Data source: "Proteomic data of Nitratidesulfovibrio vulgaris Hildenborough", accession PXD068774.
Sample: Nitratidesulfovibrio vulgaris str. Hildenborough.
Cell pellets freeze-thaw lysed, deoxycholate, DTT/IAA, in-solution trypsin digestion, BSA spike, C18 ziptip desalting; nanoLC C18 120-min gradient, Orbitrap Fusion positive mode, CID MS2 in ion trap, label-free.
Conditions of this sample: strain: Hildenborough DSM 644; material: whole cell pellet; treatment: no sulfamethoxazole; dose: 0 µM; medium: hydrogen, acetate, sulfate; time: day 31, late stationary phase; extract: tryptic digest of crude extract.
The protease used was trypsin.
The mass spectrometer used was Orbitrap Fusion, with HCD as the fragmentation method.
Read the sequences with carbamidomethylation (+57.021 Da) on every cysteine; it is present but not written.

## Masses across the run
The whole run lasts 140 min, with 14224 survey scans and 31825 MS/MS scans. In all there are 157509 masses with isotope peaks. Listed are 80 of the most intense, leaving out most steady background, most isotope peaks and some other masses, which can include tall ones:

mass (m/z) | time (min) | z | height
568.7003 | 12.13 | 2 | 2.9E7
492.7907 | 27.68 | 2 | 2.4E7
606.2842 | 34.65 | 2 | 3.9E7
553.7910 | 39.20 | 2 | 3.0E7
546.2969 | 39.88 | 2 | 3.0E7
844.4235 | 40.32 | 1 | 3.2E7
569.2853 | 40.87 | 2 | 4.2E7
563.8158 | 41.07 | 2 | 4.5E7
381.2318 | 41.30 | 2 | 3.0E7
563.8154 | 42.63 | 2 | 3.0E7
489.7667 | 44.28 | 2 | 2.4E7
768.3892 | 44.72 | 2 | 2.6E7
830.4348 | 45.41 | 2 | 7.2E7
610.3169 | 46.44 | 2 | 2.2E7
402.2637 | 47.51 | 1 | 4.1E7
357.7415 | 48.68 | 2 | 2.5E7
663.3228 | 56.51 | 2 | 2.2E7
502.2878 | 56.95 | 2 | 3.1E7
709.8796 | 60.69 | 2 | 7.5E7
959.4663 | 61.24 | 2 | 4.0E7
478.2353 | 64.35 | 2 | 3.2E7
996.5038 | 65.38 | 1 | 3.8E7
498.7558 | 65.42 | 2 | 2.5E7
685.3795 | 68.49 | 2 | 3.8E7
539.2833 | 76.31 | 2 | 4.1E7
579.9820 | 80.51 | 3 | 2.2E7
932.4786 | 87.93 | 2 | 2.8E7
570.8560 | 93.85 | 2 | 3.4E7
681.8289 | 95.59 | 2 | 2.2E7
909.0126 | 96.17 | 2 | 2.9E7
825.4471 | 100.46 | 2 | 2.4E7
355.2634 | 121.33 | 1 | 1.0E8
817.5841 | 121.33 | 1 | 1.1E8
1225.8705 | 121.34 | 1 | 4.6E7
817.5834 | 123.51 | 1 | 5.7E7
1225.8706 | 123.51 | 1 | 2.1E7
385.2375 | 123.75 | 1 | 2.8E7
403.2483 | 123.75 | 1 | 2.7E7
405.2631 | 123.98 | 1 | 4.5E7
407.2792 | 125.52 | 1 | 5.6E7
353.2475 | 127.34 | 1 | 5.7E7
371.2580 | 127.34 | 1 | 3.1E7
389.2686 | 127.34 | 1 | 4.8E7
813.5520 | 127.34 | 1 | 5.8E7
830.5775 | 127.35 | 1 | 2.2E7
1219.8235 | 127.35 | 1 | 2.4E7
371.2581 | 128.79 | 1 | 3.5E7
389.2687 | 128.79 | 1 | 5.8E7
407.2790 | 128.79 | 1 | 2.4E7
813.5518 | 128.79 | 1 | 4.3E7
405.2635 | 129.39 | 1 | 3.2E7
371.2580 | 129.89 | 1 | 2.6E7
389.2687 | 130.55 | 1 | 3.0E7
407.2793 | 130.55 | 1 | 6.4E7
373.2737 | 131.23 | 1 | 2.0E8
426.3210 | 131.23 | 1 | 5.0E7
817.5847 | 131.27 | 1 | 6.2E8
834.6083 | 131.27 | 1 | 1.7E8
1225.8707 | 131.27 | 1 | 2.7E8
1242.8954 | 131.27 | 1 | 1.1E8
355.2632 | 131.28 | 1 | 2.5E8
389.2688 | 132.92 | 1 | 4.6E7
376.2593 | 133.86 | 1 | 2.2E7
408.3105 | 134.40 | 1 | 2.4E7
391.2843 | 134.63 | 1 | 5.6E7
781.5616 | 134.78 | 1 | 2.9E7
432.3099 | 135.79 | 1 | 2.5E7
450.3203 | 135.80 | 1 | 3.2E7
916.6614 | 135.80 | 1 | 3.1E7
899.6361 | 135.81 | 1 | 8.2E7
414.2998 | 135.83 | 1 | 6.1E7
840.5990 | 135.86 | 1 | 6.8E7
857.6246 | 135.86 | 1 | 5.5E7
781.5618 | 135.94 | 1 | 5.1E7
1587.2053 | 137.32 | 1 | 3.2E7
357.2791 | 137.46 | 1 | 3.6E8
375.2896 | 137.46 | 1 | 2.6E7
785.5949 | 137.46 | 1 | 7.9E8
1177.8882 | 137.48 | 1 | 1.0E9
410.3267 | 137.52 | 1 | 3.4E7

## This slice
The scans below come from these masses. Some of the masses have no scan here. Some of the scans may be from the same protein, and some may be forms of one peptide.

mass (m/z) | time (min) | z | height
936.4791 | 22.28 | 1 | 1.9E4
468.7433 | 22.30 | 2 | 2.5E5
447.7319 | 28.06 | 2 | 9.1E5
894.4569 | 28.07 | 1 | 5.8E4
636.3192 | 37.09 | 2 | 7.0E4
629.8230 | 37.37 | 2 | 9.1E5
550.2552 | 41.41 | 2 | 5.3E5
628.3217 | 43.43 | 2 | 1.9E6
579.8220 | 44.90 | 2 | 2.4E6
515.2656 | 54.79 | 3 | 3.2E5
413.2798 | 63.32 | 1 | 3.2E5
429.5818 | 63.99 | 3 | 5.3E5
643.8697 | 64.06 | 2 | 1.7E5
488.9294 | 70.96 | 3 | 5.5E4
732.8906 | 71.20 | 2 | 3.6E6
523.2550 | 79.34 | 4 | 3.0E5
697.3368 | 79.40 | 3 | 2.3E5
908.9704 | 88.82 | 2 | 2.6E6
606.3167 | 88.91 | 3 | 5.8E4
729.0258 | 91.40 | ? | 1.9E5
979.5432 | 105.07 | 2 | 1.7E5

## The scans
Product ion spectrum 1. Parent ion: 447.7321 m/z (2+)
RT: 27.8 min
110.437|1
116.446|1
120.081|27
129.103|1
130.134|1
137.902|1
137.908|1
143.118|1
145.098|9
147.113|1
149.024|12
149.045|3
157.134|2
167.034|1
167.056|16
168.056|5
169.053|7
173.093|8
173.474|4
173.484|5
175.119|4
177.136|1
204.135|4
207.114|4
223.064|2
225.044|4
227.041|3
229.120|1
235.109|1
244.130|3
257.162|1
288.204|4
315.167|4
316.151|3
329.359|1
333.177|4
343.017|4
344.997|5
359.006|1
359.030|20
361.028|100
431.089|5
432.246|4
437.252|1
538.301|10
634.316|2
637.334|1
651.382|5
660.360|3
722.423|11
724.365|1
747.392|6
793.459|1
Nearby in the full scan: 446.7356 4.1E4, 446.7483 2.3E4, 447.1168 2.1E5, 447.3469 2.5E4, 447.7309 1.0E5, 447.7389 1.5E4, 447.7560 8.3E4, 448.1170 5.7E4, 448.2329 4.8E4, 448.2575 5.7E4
Peak assignments: 147.113 is y(1)+; 204.135 is y(2)+; 333.177 is y(3)+; 432.246 is y(4)+; 660.360 is y(6)+; 747.392 is y(7)+; 235.109 is b(2)+; 129.103 is y(1)-H2O+; 315.167 is y(3)-H2O+; 316.151 is y(3)-NH3+; 207.114 is a(2)+; 120.081 is imm. F
Sequence: FSDIVEGK
Confidence in the match: confident
Alternative assignments: nothing close

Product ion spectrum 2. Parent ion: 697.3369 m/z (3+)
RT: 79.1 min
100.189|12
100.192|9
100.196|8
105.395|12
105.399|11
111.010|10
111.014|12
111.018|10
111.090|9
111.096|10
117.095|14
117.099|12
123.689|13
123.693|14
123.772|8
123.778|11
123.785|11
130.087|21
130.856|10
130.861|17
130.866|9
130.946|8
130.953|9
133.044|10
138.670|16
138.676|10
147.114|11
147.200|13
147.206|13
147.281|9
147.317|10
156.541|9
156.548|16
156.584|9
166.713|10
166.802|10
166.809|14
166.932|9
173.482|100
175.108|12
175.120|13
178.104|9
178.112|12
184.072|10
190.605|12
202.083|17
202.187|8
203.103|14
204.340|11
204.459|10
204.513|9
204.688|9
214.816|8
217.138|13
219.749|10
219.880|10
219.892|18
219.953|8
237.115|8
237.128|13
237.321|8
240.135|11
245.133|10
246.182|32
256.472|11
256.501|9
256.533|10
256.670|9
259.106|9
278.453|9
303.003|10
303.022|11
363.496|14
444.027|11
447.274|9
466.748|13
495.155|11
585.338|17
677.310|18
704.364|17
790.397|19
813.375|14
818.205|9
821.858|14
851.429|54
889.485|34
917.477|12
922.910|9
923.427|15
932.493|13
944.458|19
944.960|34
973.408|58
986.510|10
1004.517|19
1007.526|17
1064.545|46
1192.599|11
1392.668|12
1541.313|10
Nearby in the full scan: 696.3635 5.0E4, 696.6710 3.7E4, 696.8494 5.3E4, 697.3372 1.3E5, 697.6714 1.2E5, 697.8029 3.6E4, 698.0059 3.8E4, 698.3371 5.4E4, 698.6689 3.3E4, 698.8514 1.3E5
Peak assignments: 147.114 is y(1)+; 246.182 is y(2)+; 813.375 is y(7)+; 973.408 is y(8)+; 944.458 is y(16)++; 203.103 is b(2)+; 917.477 is b(8)+; 1004.517 is b(9)+; 1392.668 is b(12)+; 922.910 is b(16)++; 130.087 is y(1)-NH3+; 986.510 is b(9)-H2O+; 175.108 is a(2)+; 133.044 is imm. C(cam); 944.960 is y(16)++ isotope
Sequence: TTNFRPSISICDEHGEVK
Confidence in the match: fairly confident
Alternative assignments: nothing close

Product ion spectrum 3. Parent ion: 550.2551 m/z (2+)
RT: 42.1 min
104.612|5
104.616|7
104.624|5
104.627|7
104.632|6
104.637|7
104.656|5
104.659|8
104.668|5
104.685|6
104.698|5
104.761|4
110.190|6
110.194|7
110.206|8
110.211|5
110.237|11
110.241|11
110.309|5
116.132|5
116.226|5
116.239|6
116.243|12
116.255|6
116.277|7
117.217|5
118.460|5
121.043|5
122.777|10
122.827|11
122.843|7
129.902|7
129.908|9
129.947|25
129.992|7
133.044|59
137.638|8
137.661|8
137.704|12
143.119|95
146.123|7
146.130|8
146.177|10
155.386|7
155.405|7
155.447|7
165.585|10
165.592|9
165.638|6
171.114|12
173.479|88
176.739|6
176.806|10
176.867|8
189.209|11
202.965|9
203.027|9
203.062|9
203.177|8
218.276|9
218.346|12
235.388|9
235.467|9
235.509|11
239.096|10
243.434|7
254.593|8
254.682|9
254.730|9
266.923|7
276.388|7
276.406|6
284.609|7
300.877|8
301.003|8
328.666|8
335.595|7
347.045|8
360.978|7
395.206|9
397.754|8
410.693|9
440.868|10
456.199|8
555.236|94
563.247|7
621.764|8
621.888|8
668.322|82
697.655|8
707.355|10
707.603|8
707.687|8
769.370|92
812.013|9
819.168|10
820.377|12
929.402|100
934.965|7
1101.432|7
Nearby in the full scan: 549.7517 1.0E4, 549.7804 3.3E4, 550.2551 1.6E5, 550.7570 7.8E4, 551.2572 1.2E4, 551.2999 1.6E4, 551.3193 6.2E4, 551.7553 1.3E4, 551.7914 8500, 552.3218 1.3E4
Peak assignments: 395.206 is y(3)+; 555.236 is y(4)+; 668.322 is y(5)+; 769.370 is y(6)+; 929.402 is y(7)+; 171.114 is b(2)+; 456.199 is y(7)-H2O++; 143.119 is a(2)+; 133.044 is imm. C(cam)
Sequence: GICTLCYGR
Confidence in the match: confident
Alternative assignments: nothing close

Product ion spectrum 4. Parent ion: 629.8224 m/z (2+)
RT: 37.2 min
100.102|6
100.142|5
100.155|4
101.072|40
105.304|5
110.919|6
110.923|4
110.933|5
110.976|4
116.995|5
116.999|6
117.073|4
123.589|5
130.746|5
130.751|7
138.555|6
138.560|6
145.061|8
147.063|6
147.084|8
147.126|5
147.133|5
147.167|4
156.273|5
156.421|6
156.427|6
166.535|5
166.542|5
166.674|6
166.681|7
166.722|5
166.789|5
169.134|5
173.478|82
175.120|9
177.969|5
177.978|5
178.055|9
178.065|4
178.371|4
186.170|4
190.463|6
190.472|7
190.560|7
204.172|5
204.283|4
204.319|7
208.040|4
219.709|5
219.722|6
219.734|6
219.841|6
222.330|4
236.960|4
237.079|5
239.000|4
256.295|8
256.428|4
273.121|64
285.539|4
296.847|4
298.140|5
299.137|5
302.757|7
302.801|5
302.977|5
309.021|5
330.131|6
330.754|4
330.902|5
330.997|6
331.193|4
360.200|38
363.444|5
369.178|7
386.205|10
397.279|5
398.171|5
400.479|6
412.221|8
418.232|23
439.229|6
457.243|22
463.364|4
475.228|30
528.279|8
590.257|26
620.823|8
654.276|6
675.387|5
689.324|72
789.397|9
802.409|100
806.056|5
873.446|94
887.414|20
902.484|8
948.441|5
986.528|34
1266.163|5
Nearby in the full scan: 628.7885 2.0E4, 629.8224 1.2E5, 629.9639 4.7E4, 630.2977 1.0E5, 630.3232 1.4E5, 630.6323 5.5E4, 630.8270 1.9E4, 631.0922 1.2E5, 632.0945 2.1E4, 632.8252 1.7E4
Peak assignments: 175.120 is y(1)+; 360.200 is y(3)+; 475.228 is y(4)+; 590.257 is y(5)+; 689.324 is y(6)+; 802.409 is y(7)+; 873.446 is y(8)+; 986.528 is y(9)+; 145.061 is b(2)+; 273.121 is b(3)+; 386.205 is b(4)+; 457.243 is b(5)+; 369.178 is b(4)-NH3+; 439.229 is b(5)-H2O+; 620.823 is prec-H2O++; 330.131 is internal VDD; 101.072 is imm. Q
Sequence: SGQLAIVDDQGR
Confidence in the match: confident
Alternative assignments: nothing close

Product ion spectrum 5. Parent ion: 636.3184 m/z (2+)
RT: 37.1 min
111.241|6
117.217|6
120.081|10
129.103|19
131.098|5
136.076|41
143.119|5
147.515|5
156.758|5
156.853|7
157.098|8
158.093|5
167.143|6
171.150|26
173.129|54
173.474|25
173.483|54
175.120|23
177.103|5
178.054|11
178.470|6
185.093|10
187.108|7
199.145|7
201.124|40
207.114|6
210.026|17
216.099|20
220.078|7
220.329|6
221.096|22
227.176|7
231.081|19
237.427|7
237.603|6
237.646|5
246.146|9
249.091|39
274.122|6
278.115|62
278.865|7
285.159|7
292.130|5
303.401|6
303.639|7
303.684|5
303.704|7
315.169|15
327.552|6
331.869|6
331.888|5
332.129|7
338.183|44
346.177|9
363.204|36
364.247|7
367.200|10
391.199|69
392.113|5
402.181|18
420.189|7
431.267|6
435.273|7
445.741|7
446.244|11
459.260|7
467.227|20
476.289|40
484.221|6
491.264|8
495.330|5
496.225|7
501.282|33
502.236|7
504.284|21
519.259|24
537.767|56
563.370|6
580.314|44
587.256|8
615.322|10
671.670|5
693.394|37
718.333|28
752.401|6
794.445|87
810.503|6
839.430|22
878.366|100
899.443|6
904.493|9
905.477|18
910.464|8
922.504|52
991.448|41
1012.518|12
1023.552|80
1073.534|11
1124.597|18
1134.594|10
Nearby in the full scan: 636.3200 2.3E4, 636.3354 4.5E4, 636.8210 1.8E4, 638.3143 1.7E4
Peak assignments: 175.120 is y(1)+; 338.183 is y(2)+; 467.227 is y(3)+; 580.314 is y(4)+; 693.394 is y(5)+; 794.445 is y(6)+; 922.504 is y(7)+; 1023.552 is y(8)+; 1124.597 is y(9)+; 249.091 is b(2)+; 158.093 is y(1)-NH3+; 904.493 is y(7)-H2O+; 905.477 is y(7)-NH3+; 185.093 is b(2)-CH4SO+; 231.081 is b(2)-H2O+; 332.129 is b(3)-H2O+; 221.096 is a(2)+; 136.076 is imm. Y
Sequence: M[Oxidation]TTQTIIEYR
Confidence in the match: confident
Alternative assignments: nothing close

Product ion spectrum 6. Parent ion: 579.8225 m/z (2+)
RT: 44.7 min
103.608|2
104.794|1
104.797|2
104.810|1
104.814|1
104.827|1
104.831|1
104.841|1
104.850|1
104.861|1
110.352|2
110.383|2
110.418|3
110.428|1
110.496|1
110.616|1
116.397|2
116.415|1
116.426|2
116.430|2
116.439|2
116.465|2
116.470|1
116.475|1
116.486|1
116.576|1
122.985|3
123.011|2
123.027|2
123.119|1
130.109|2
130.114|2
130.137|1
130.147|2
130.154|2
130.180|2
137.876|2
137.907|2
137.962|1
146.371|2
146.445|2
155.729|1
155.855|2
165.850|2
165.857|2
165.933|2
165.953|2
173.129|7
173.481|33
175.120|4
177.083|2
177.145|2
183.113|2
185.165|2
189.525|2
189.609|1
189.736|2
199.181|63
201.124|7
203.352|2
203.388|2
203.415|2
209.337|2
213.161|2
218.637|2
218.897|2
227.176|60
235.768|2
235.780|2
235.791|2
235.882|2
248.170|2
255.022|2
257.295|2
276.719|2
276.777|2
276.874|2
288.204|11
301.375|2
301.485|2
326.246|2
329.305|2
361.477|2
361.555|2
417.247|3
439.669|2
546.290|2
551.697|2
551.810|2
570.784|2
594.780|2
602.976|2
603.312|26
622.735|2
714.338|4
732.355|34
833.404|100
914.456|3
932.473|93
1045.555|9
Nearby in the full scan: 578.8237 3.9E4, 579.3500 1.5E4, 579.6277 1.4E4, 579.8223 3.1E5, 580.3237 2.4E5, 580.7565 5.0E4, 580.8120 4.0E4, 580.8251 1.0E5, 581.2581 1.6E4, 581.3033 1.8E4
Peak assignments: 175.120 is y(1)+; 288.204 is y(2)+; 417.247 is y(3)+; 546.290 is y(4)+; 603.312 is y(5)+; 732.355 is y(6)+; 833.404 is y(7)+; 932.473 is y(8)+; 1045.555 is y(9)+; 227.176 is b(2)+; 326.246 is b(3)+; 714.338 is y(6)-H2O+; 914.456 is y(8)-H2O+; 199.181 is a(2)+; 173.129 is internal VT-CO; 183.113 is internal VT-H2O; 185.165 is internal LV-CO; 201.124 is internal VT; 213.161 is internal LV
Sequence: LLVTEGEEIR
Confidence in the match: confident
Alternative assignments: nothing close

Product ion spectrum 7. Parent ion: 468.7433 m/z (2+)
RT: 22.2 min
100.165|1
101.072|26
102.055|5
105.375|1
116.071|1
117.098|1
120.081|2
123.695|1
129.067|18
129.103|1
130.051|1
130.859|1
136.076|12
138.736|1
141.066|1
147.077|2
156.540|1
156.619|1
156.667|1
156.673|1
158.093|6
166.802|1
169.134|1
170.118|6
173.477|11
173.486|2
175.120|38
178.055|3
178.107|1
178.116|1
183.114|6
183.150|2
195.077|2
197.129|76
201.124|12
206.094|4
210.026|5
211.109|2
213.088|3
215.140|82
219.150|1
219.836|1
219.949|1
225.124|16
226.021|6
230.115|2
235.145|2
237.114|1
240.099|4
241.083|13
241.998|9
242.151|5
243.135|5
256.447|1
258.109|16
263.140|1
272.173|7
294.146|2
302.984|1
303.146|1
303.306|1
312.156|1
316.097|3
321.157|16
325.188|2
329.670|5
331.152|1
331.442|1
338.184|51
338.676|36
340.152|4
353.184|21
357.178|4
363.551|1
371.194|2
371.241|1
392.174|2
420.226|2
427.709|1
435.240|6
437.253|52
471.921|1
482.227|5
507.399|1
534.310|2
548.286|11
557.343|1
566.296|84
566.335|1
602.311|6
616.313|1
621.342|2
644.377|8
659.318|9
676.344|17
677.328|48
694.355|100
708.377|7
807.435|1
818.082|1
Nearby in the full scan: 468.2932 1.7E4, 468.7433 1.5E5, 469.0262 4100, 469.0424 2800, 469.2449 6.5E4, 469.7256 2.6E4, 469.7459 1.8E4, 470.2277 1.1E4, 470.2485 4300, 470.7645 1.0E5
Peak assignments: 175.120 is y(1)+; 435.240 is y(3)+; 534.310 is y(4)+; 621.342 is y(5)+; 708.377 is y(6)+; 807.435 is y(7)+; 158.093 is y(1)-NH3+; 371.241 is y(3)-CH4SO+; 557.343 is y(5)-CH4SO+; 644.377 is y(6)-CH4SO+; 211.109 is b(2)-H2O+; 102.055 is a(1)+; 201.124 is a(2)+
Sequence: EVSSVM[Oxidation]IR
Confidence in the match: fairly confident
Alternative assignments: nothing close

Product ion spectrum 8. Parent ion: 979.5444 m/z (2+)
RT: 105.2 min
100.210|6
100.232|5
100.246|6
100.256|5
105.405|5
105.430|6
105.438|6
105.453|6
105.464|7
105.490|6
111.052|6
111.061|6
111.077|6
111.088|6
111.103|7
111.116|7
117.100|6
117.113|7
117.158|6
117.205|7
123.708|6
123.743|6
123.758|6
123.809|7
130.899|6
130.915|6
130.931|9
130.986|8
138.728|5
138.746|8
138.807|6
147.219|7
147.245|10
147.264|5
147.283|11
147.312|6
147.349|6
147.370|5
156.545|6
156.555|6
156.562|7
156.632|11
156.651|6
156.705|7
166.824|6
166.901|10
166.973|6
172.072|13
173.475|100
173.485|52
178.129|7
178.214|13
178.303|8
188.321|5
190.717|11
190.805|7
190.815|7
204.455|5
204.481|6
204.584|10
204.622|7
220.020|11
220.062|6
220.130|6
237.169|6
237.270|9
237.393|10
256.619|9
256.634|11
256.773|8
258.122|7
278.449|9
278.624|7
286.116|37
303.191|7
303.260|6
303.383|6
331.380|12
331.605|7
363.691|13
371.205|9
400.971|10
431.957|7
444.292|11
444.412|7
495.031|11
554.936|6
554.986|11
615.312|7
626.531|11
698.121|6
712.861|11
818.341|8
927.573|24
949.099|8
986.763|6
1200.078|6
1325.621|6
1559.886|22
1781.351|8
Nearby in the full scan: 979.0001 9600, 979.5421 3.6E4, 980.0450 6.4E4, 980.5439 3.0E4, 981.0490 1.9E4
Peak assignments: 927.573 is y(9)+; 1559.886 is y(15)+; 172.072 is b(2)+; 286.116 is b(3)+; 258.122 is a(3)+
Sequence: GNNIPATYSLPVGAIIMVK
Confidence in the match: tentative
Alternative assignments: nothing close

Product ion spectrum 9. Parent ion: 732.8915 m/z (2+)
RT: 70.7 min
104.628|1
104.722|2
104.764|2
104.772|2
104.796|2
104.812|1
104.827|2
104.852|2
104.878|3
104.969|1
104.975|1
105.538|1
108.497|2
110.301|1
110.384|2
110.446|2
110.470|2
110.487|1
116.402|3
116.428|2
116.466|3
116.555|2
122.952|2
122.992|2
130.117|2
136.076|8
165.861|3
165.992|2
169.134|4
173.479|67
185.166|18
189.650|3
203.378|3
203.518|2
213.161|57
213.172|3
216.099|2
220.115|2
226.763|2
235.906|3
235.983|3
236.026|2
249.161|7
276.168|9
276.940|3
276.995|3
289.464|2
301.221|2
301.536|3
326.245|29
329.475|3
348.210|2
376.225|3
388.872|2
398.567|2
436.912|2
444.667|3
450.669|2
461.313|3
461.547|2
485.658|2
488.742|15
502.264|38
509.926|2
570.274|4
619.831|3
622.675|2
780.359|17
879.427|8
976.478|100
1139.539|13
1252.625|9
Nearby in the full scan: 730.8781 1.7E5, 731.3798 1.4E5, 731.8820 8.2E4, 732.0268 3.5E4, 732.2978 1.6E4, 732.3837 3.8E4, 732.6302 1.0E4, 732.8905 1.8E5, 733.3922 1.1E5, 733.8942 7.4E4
Peak assignments: 276.168 is y(2)+; 502.264 is y(4)+; 780.359 is y(6)+; 879.427 is y(7)+; 976.478 is y(8)+; 488.742 is y(8)++; 1139.539 is y(9)+; 570.274 is y(9)++; 1252.625 is y(10)+; 213.161 is b(2)+; 326.245 is b(3)+; 185.166 is a(2)+; 136.076 is imm. Y
Sequence: VLLYPVYDPETR
Confidence in the match: confident
Alternative assignments: nothing close

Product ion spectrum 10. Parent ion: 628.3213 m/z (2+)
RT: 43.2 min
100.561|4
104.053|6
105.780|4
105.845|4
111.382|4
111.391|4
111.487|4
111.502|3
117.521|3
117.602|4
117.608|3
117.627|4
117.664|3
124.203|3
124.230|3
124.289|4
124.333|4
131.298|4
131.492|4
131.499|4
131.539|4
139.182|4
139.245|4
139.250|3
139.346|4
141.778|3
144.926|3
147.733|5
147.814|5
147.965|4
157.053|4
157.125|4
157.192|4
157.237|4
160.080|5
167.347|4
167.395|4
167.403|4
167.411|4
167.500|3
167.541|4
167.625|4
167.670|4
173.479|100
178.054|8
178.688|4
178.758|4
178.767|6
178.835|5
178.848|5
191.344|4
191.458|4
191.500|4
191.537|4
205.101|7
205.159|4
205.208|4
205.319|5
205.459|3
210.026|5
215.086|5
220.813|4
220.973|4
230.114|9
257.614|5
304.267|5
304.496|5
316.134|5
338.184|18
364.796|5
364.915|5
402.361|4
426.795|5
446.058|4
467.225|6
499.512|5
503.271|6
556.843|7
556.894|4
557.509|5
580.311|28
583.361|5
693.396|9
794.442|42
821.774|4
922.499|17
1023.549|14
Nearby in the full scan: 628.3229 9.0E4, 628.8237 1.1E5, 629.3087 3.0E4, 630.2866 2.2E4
Against scan 5, this peptide measures about 15.99 Da lighter. The peaks in common include that scan's y(2)+, y(3)+, y(4)+, y(5)+, y(6)+, y(7)+ and y(8)+.
Peak assignments: 338.184 is y(2)+; 467.225 is y(3)+; 580.311 is y(4)+; 693.396 is y(5)+; 794.442 is y(6)+; 922.499 is y(7)+; 1023.549 is y(8)+; 503.271 is y(8)-H2O++; 215.086 is b(2)-H2O+; 316.134 is b(3)-H2O+; 205.101 is a(2)+; 104.053 is imm. M
Sequence: MTTQTIIEYR
Confidence in the match: confident
Alternative assignments: nothing close

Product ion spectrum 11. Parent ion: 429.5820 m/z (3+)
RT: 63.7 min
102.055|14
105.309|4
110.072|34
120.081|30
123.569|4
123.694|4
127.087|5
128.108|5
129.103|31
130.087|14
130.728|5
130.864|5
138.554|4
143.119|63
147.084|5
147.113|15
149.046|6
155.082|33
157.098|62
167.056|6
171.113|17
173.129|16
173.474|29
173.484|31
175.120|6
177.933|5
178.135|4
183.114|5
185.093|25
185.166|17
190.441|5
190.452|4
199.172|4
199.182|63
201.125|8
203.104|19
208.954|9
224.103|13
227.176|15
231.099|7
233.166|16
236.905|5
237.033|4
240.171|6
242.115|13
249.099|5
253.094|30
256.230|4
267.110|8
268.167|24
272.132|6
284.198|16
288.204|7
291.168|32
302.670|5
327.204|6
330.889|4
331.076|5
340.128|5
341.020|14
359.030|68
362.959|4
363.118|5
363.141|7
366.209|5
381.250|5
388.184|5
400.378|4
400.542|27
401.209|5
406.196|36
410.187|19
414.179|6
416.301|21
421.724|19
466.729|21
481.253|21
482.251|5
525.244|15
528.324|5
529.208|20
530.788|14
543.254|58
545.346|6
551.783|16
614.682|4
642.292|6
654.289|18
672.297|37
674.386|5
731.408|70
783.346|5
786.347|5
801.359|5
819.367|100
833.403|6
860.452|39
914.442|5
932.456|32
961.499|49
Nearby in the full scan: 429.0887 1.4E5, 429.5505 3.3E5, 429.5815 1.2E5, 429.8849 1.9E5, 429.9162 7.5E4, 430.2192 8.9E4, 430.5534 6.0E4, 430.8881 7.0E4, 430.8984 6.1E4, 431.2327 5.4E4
Compared with scan 6, this peptide measures about 128.09 Da heavier. The peaks in common include that scan's b(2)+. Shifted by that mass: scan 6's y(2)+ to 416.301 (y(3)+ here), y(3)+ to 545.346 (y(4)+ here), y(4)+ to 674.386 (y(5)+ here), y(5)+ to 731.408 (y(6)+ here), y(6)+ to 860.452 (y(7)+ here).
Peak assignments: 147.113 is y(1)+; 416.301 is y(3)+; 545.346 is y(4)+; 674.386 is y(5)+; 731.408 is y(6)+; 366.209 is y(6)++; 860.452 is y(7)+; 961.499 is y(8)+; 481.253 is y(8)++; 530.788 is y(9)++; 227.176 is b(2)+; 129.103 is y(1)-H2O+; 130.087 is y(1)-NH3+; 421.724 is y(7)-H2O++; 199.182 is a(2)+; 102.055 is imm. E
Sequence: LLVTEGEEIRK
Confidence in the match: confident
Alternative assignments: nothing close
Likely also present: SPGIIFEHDSGK/3 at m/z 429.55, with 185.093 is b(2)+; 242.115 is b(3)+; 291.168 is y(3)+; 406.196 is y(4)+; 543.254 is y(5)+; 672.297 is y(6)+; 819.367 is y(7)+; 932.456 is y(8)+

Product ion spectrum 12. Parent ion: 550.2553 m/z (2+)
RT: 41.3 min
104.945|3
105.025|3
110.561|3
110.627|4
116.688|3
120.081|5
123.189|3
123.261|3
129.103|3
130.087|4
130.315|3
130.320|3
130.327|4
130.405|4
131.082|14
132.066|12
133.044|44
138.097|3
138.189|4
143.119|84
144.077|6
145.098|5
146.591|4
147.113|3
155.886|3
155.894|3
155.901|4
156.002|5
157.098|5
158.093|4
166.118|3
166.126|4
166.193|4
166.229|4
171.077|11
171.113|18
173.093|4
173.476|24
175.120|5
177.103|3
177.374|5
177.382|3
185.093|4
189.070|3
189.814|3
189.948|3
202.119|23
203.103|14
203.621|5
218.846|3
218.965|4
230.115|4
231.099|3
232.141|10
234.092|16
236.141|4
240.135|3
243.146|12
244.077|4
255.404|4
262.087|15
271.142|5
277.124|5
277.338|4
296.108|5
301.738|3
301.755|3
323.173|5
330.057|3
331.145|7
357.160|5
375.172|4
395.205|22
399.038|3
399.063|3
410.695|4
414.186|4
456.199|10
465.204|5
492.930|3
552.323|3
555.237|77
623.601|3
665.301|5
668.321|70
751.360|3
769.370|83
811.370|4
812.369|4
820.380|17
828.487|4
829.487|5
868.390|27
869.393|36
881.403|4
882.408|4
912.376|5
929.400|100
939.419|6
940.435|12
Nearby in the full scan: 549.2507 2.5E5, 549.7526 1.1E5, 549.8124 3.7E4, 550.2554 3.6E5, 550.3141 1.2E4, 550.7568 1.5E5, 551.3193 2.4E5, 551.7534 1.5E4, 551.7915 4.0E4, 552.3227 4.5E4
Same precursor as scan 3. The peaks in common include that scan's b(2)+, y(3)+, y(4)+, y(5)+, y(6)+ and y(7)+.
Peak assignments: 175.120 is y(1)+; 232.141 is y(2)+; 395.205 is y(3)+; 555.237 is y(4)+; 668.321 is y(5)+; 769.370 is y(6)+; 929.400 is y(7)+; 465.204 is y(7)++; 171.113 is b(2)+; 331.145 is b(3)+; 158.093 is y(1)-NH3+; 751.360 is y(6)-H2O+; 912.376 is y(7)-NH3+; 456.199 is y(7)-H2O++; 414.186 is b(4)-H2O+; 143.119 is a(2)+; 234.092 is internal CT-CO; 244.077 is internal CT-H2O; 262.087 is internal CT; 357.160 is internal ICT-H2O; 375.172 is internal ICT; 133.044 is imm. C(cam)
Sequence: GICTLCYGR
Confidence in the match: confident
Alternative assignments: nothing close

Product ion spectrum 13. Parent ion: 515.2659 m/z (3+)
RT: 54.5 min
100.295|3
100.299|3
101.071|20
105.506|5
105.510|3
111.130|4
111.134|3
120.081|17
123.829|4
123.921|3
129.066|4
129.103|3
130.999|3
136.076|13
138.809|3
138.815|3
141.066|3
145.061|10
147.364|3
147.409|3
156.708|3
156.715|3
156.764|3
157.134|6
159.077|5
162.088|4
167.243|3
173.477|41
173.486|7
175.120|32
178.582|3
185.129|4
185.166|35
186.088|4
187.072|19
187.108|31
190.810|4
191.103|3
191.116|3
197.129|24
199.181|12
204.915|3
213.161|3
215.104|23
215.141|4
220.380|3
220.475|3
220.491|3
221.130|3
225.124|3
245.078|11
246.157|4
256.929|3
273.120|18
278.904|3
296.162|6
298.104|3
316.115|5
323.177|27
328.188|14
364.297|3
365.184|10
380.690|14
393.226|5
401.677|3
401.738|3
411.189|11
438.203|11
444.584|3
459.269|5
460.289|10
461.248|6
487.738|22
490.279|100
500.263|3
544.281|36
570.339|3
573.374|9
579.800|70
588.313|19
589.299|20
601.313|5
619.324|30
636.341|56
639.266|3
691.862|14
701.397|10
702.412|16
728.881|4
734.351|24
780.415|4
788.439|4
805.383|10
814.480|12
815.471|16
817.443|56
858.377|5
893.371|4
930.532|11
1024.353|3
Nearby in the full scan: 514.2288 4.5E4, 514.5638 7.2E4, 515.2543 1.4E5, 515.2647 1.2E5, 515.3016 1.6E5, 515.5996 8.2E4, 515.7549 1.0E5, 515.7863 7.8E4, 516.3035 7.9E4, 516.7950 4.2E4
Compared with scan 4, this peptide measures about 285.15 Da heavier. Shared peaks include scan 4's b(2)+, b(3)+ and y(1)+.
Peak assignments: 175.120 is y(1)+; 323.177 is y(5)++; 380.690 is y(6)++; 438.203 is y(7)++; 487.738 is y(8)++; 544.281 is y(9)++; 579.800 is y(10)++; 636.341 is y(11)++; 728.881 is y(13)++; 145.061 is b(2)+; 273.120 is b(3)+; 500.263 is y(4)-NH3+; 858.377 is y(7)-NH3+; 691.862 is y(12)-NH3++; 101.071 is imm. Q
Sequence: SGQLAIVDDQGRER
Confidence in the match: confident
Alternative assignments: nothing close
Likely also present: VLDELTLAR/2 at m/z 515.30, with 213.161 is b(2)+; 246.157 is y(2)+; 328.188 is b(3)+; 460.289 is y(4)+; 573.374 is y(5)+; 817.443 is y(7)+; 930.532 is y(8)+

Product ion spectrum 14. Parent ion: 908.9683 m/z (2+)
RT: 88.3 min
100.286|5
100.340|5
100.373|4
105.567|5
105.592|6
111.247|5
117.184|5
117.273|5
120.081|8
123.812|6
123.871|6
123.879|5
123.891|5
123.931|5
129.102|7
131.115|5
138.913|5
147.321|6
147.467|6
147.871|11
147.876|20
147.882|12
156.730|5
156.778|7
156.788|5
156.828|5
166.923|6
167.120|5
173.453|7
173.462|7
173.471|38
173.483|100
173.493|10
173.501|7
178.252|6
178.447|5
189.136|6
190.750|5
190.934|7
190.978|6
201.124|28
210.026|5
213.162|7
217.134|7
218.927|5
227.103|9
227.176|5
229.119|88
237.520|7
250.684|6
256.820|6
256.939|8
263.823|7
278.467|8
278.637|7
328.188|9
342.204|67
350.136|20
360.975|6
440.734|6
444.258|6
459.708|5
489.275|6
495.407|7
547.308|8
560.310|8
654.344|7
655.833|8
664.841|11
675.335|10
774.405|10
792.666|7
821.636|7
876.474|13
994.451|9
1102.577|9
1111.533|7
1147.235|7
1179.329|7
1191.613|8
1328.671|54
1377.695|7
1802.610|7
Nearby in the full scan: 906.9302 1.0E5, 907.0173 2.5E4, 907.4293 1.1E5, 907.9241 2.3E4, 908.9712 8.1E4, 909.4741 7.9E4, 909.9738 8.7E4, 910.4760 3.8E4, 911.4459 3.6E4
Peak assignments: 560.310 is y(5)+; 675.335 is y(6)+; 774.405 is y(7)+; 1102.577 is y(10)+; 1328.671 is y(12)+; 664.841 is y(12)++; 229.119 is b(2)+; 342.204 is b(3)+; 489.275 is b(4)+; 129.102 is y(1)-H2O+; 655.833 is y(12)-H2O++; 201.124 is a(2)+; 328.188 is internal LVD; 654.344 is internal PENTLV; 120.081 is imm. F
Sequence: DLLFPENTLVDENVAK
Confidence in the match: fairly confident
Alternative assignments: nothing close

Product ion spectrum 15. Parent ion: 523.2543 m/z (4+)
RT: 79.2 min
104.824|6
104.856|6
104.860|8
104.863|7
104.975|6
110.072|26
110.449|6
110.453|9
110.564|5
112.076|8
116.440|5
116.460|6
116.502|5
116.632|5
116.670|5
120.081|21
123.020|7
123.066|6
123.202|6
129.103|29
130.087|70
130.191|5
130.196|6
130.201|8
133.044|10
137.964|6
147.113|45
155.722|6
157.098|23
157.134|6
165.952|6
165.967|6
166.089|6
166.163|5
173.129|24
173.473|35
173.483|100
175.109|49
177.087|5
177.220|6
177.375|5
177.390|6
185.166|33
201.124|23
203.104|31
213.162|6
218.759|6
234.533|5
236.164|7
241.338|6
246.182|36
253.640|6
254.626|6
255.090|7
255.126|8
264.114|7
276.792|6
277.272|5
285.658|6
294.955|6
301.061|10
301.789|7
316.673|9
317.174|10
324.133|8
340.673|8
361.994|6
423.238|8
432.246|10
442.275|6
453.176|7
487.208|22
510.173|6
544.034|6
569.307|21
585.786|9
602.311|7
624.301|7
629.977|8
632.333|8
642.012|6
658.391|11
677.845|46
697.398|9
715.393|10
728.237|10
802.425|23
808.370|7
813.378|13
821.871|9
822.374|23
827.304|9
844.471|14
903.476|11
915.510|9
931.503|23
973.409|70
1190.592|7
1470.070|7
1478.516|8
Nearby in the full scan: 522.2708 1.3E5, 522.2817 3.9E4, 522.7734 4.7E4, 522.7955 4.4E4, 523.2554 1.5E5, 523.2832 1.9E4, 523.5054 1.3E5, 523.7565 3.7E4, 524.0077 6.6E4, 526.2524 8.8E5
Same neutral mass as scan 2, in a different charge state and at about the same time. Shared peaks include scan 2's b(2)+, y(1)+, y(2)+, y(7)+ and y(8)+.
Peak assignments: 147.113 is y(1)+; 246.182 is y(2)+; 432.246 is y(4)+; 569.307 is y(5)+; 813.378 is y(7)+; 973.409 is y(8)+; 487.208 is y(8)++; 629.977 is y(16)+++; 203.104 is b(2)+; 129.103 is y(1)-H2O+; 130.087 is y(1)-NH3+; 340.673 is y(6)-H2O++; 602.311 is b(5)-H2O+; 175.109 is a(2)+; 324.133 is internal EHG; 453.176 is internal EHGE; 110.072 is imm. H; 120.081 is imm. F; 133.044 is imm. C(cam)
Sequence: TTNFRPSISICDEHGEVK
Confidence in the match: fairly confident
Alternative assignments: nothing close

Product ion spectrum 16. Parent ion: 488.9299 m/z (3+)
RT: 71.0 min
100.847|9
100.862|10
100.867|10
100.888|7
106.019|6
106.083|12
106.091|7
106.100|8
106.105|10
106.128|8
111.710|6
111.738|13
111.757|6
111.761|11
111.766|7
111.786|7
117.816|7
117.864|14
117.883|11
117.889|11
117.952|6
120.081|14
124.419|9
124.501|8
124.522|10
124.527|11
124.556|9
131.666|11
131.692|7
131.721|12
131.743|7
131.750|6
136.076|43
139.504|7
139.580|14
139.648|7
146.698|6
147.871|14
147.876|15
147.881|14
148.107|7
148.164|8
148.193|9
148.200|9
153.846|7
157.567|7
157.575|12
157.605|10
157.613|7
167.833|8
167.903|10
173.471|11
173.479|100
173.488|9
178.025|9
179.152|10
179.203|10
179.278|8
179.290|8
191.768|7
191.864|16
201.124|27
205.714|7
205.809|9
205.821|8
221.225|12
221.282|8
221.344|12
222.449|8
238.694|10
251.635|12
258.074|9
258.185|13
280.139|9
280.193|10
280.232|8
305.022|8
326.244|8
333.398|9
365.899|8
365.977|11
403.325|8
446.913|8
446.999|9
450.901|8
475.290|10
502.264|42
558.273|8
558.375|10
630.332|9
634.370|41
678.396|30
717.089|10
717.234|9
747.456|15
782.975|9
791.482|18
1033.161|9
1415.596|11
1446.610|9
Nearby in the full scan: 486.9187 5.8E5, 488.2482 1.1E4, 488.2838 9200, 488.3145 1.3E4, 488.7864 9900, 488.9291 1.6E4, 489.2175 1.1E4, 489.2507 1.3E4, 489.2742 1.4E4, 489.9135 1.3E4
Peak assignments: 502.264 is y(4)+; 251.635 is y(4)++; 326.244 is b(3)+; 136.076 is imm. Y
Sequence: VLLYPVYDPETR
Confidence in the match: tentative
Alternative assignments: nothing close

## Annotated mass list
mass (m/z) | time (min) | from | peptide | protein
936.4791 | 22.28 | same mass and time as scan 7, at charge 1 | EVSSVM[Oxidation]IR | rpoC
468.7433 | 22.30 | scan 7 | EVSSVM[Oxidation]IR | rpoC
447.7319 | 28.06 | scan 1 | FSDIVEGK | rpoC
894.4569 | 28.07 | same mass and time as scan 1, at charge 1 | FSDIVEGK | rpoC
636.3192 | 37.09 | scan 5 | M[Oxidation]TTQTIIEYR | rpoC
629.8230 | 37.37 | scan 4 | SGQLAIVDDQGR | rpoC
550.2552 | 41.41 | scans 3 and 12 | GICTLCYGR | rpoC
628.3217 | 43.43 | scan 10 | MTTQTIIEYR | rpoC
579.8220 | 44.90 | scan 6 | LLVTEGEEIR | rpoC
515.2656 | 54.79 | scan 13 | SGQLAIVDDQGRER | rpoC
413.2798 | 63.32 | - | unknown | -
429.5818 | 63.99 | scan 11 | LLVTEGEEIRK | rpoC
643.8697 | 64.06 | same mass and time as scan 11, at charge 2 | LLVTEGEEIRK | rpoC
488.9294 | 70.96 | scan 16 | VLLYPVYDPETR (uncertain) | rpoC, if the peptide is right
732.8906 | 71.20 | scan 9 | VLLYPVYDPETR | rpoC
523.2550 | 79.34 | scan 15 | TTNFRPSISICDEHGEVK | rpoC
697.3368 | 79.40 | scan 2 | TTNFRPSISICDEHGEVK | rpoC
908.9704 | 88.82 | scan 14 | DLLFPENTLVDENVAK | rpoC
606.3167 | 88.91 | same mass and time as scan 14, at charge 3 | DLLFPENTLVDENVAK | rpoC
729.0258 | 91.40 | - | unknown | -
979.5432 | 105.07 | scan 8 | GNNIPATYSLPVGAIIMVK (uncertain) | rpoC, if the peptide is right

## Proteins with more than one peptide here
- Scans 1, 2, 3, 4, 5, 6, 7, 9, 10, 11, 12, 13, 14 and 15: 11 peptides of DNA-directed RNA polymerase subunit beta' (rpoC, Q727C6). These scans cover residues 838-865, 871-878, 888-896, 974-987, 998-1008, 1032-1039 and 1051-1078 of its 1385 residues. Scans 8 and 16 may belong here too.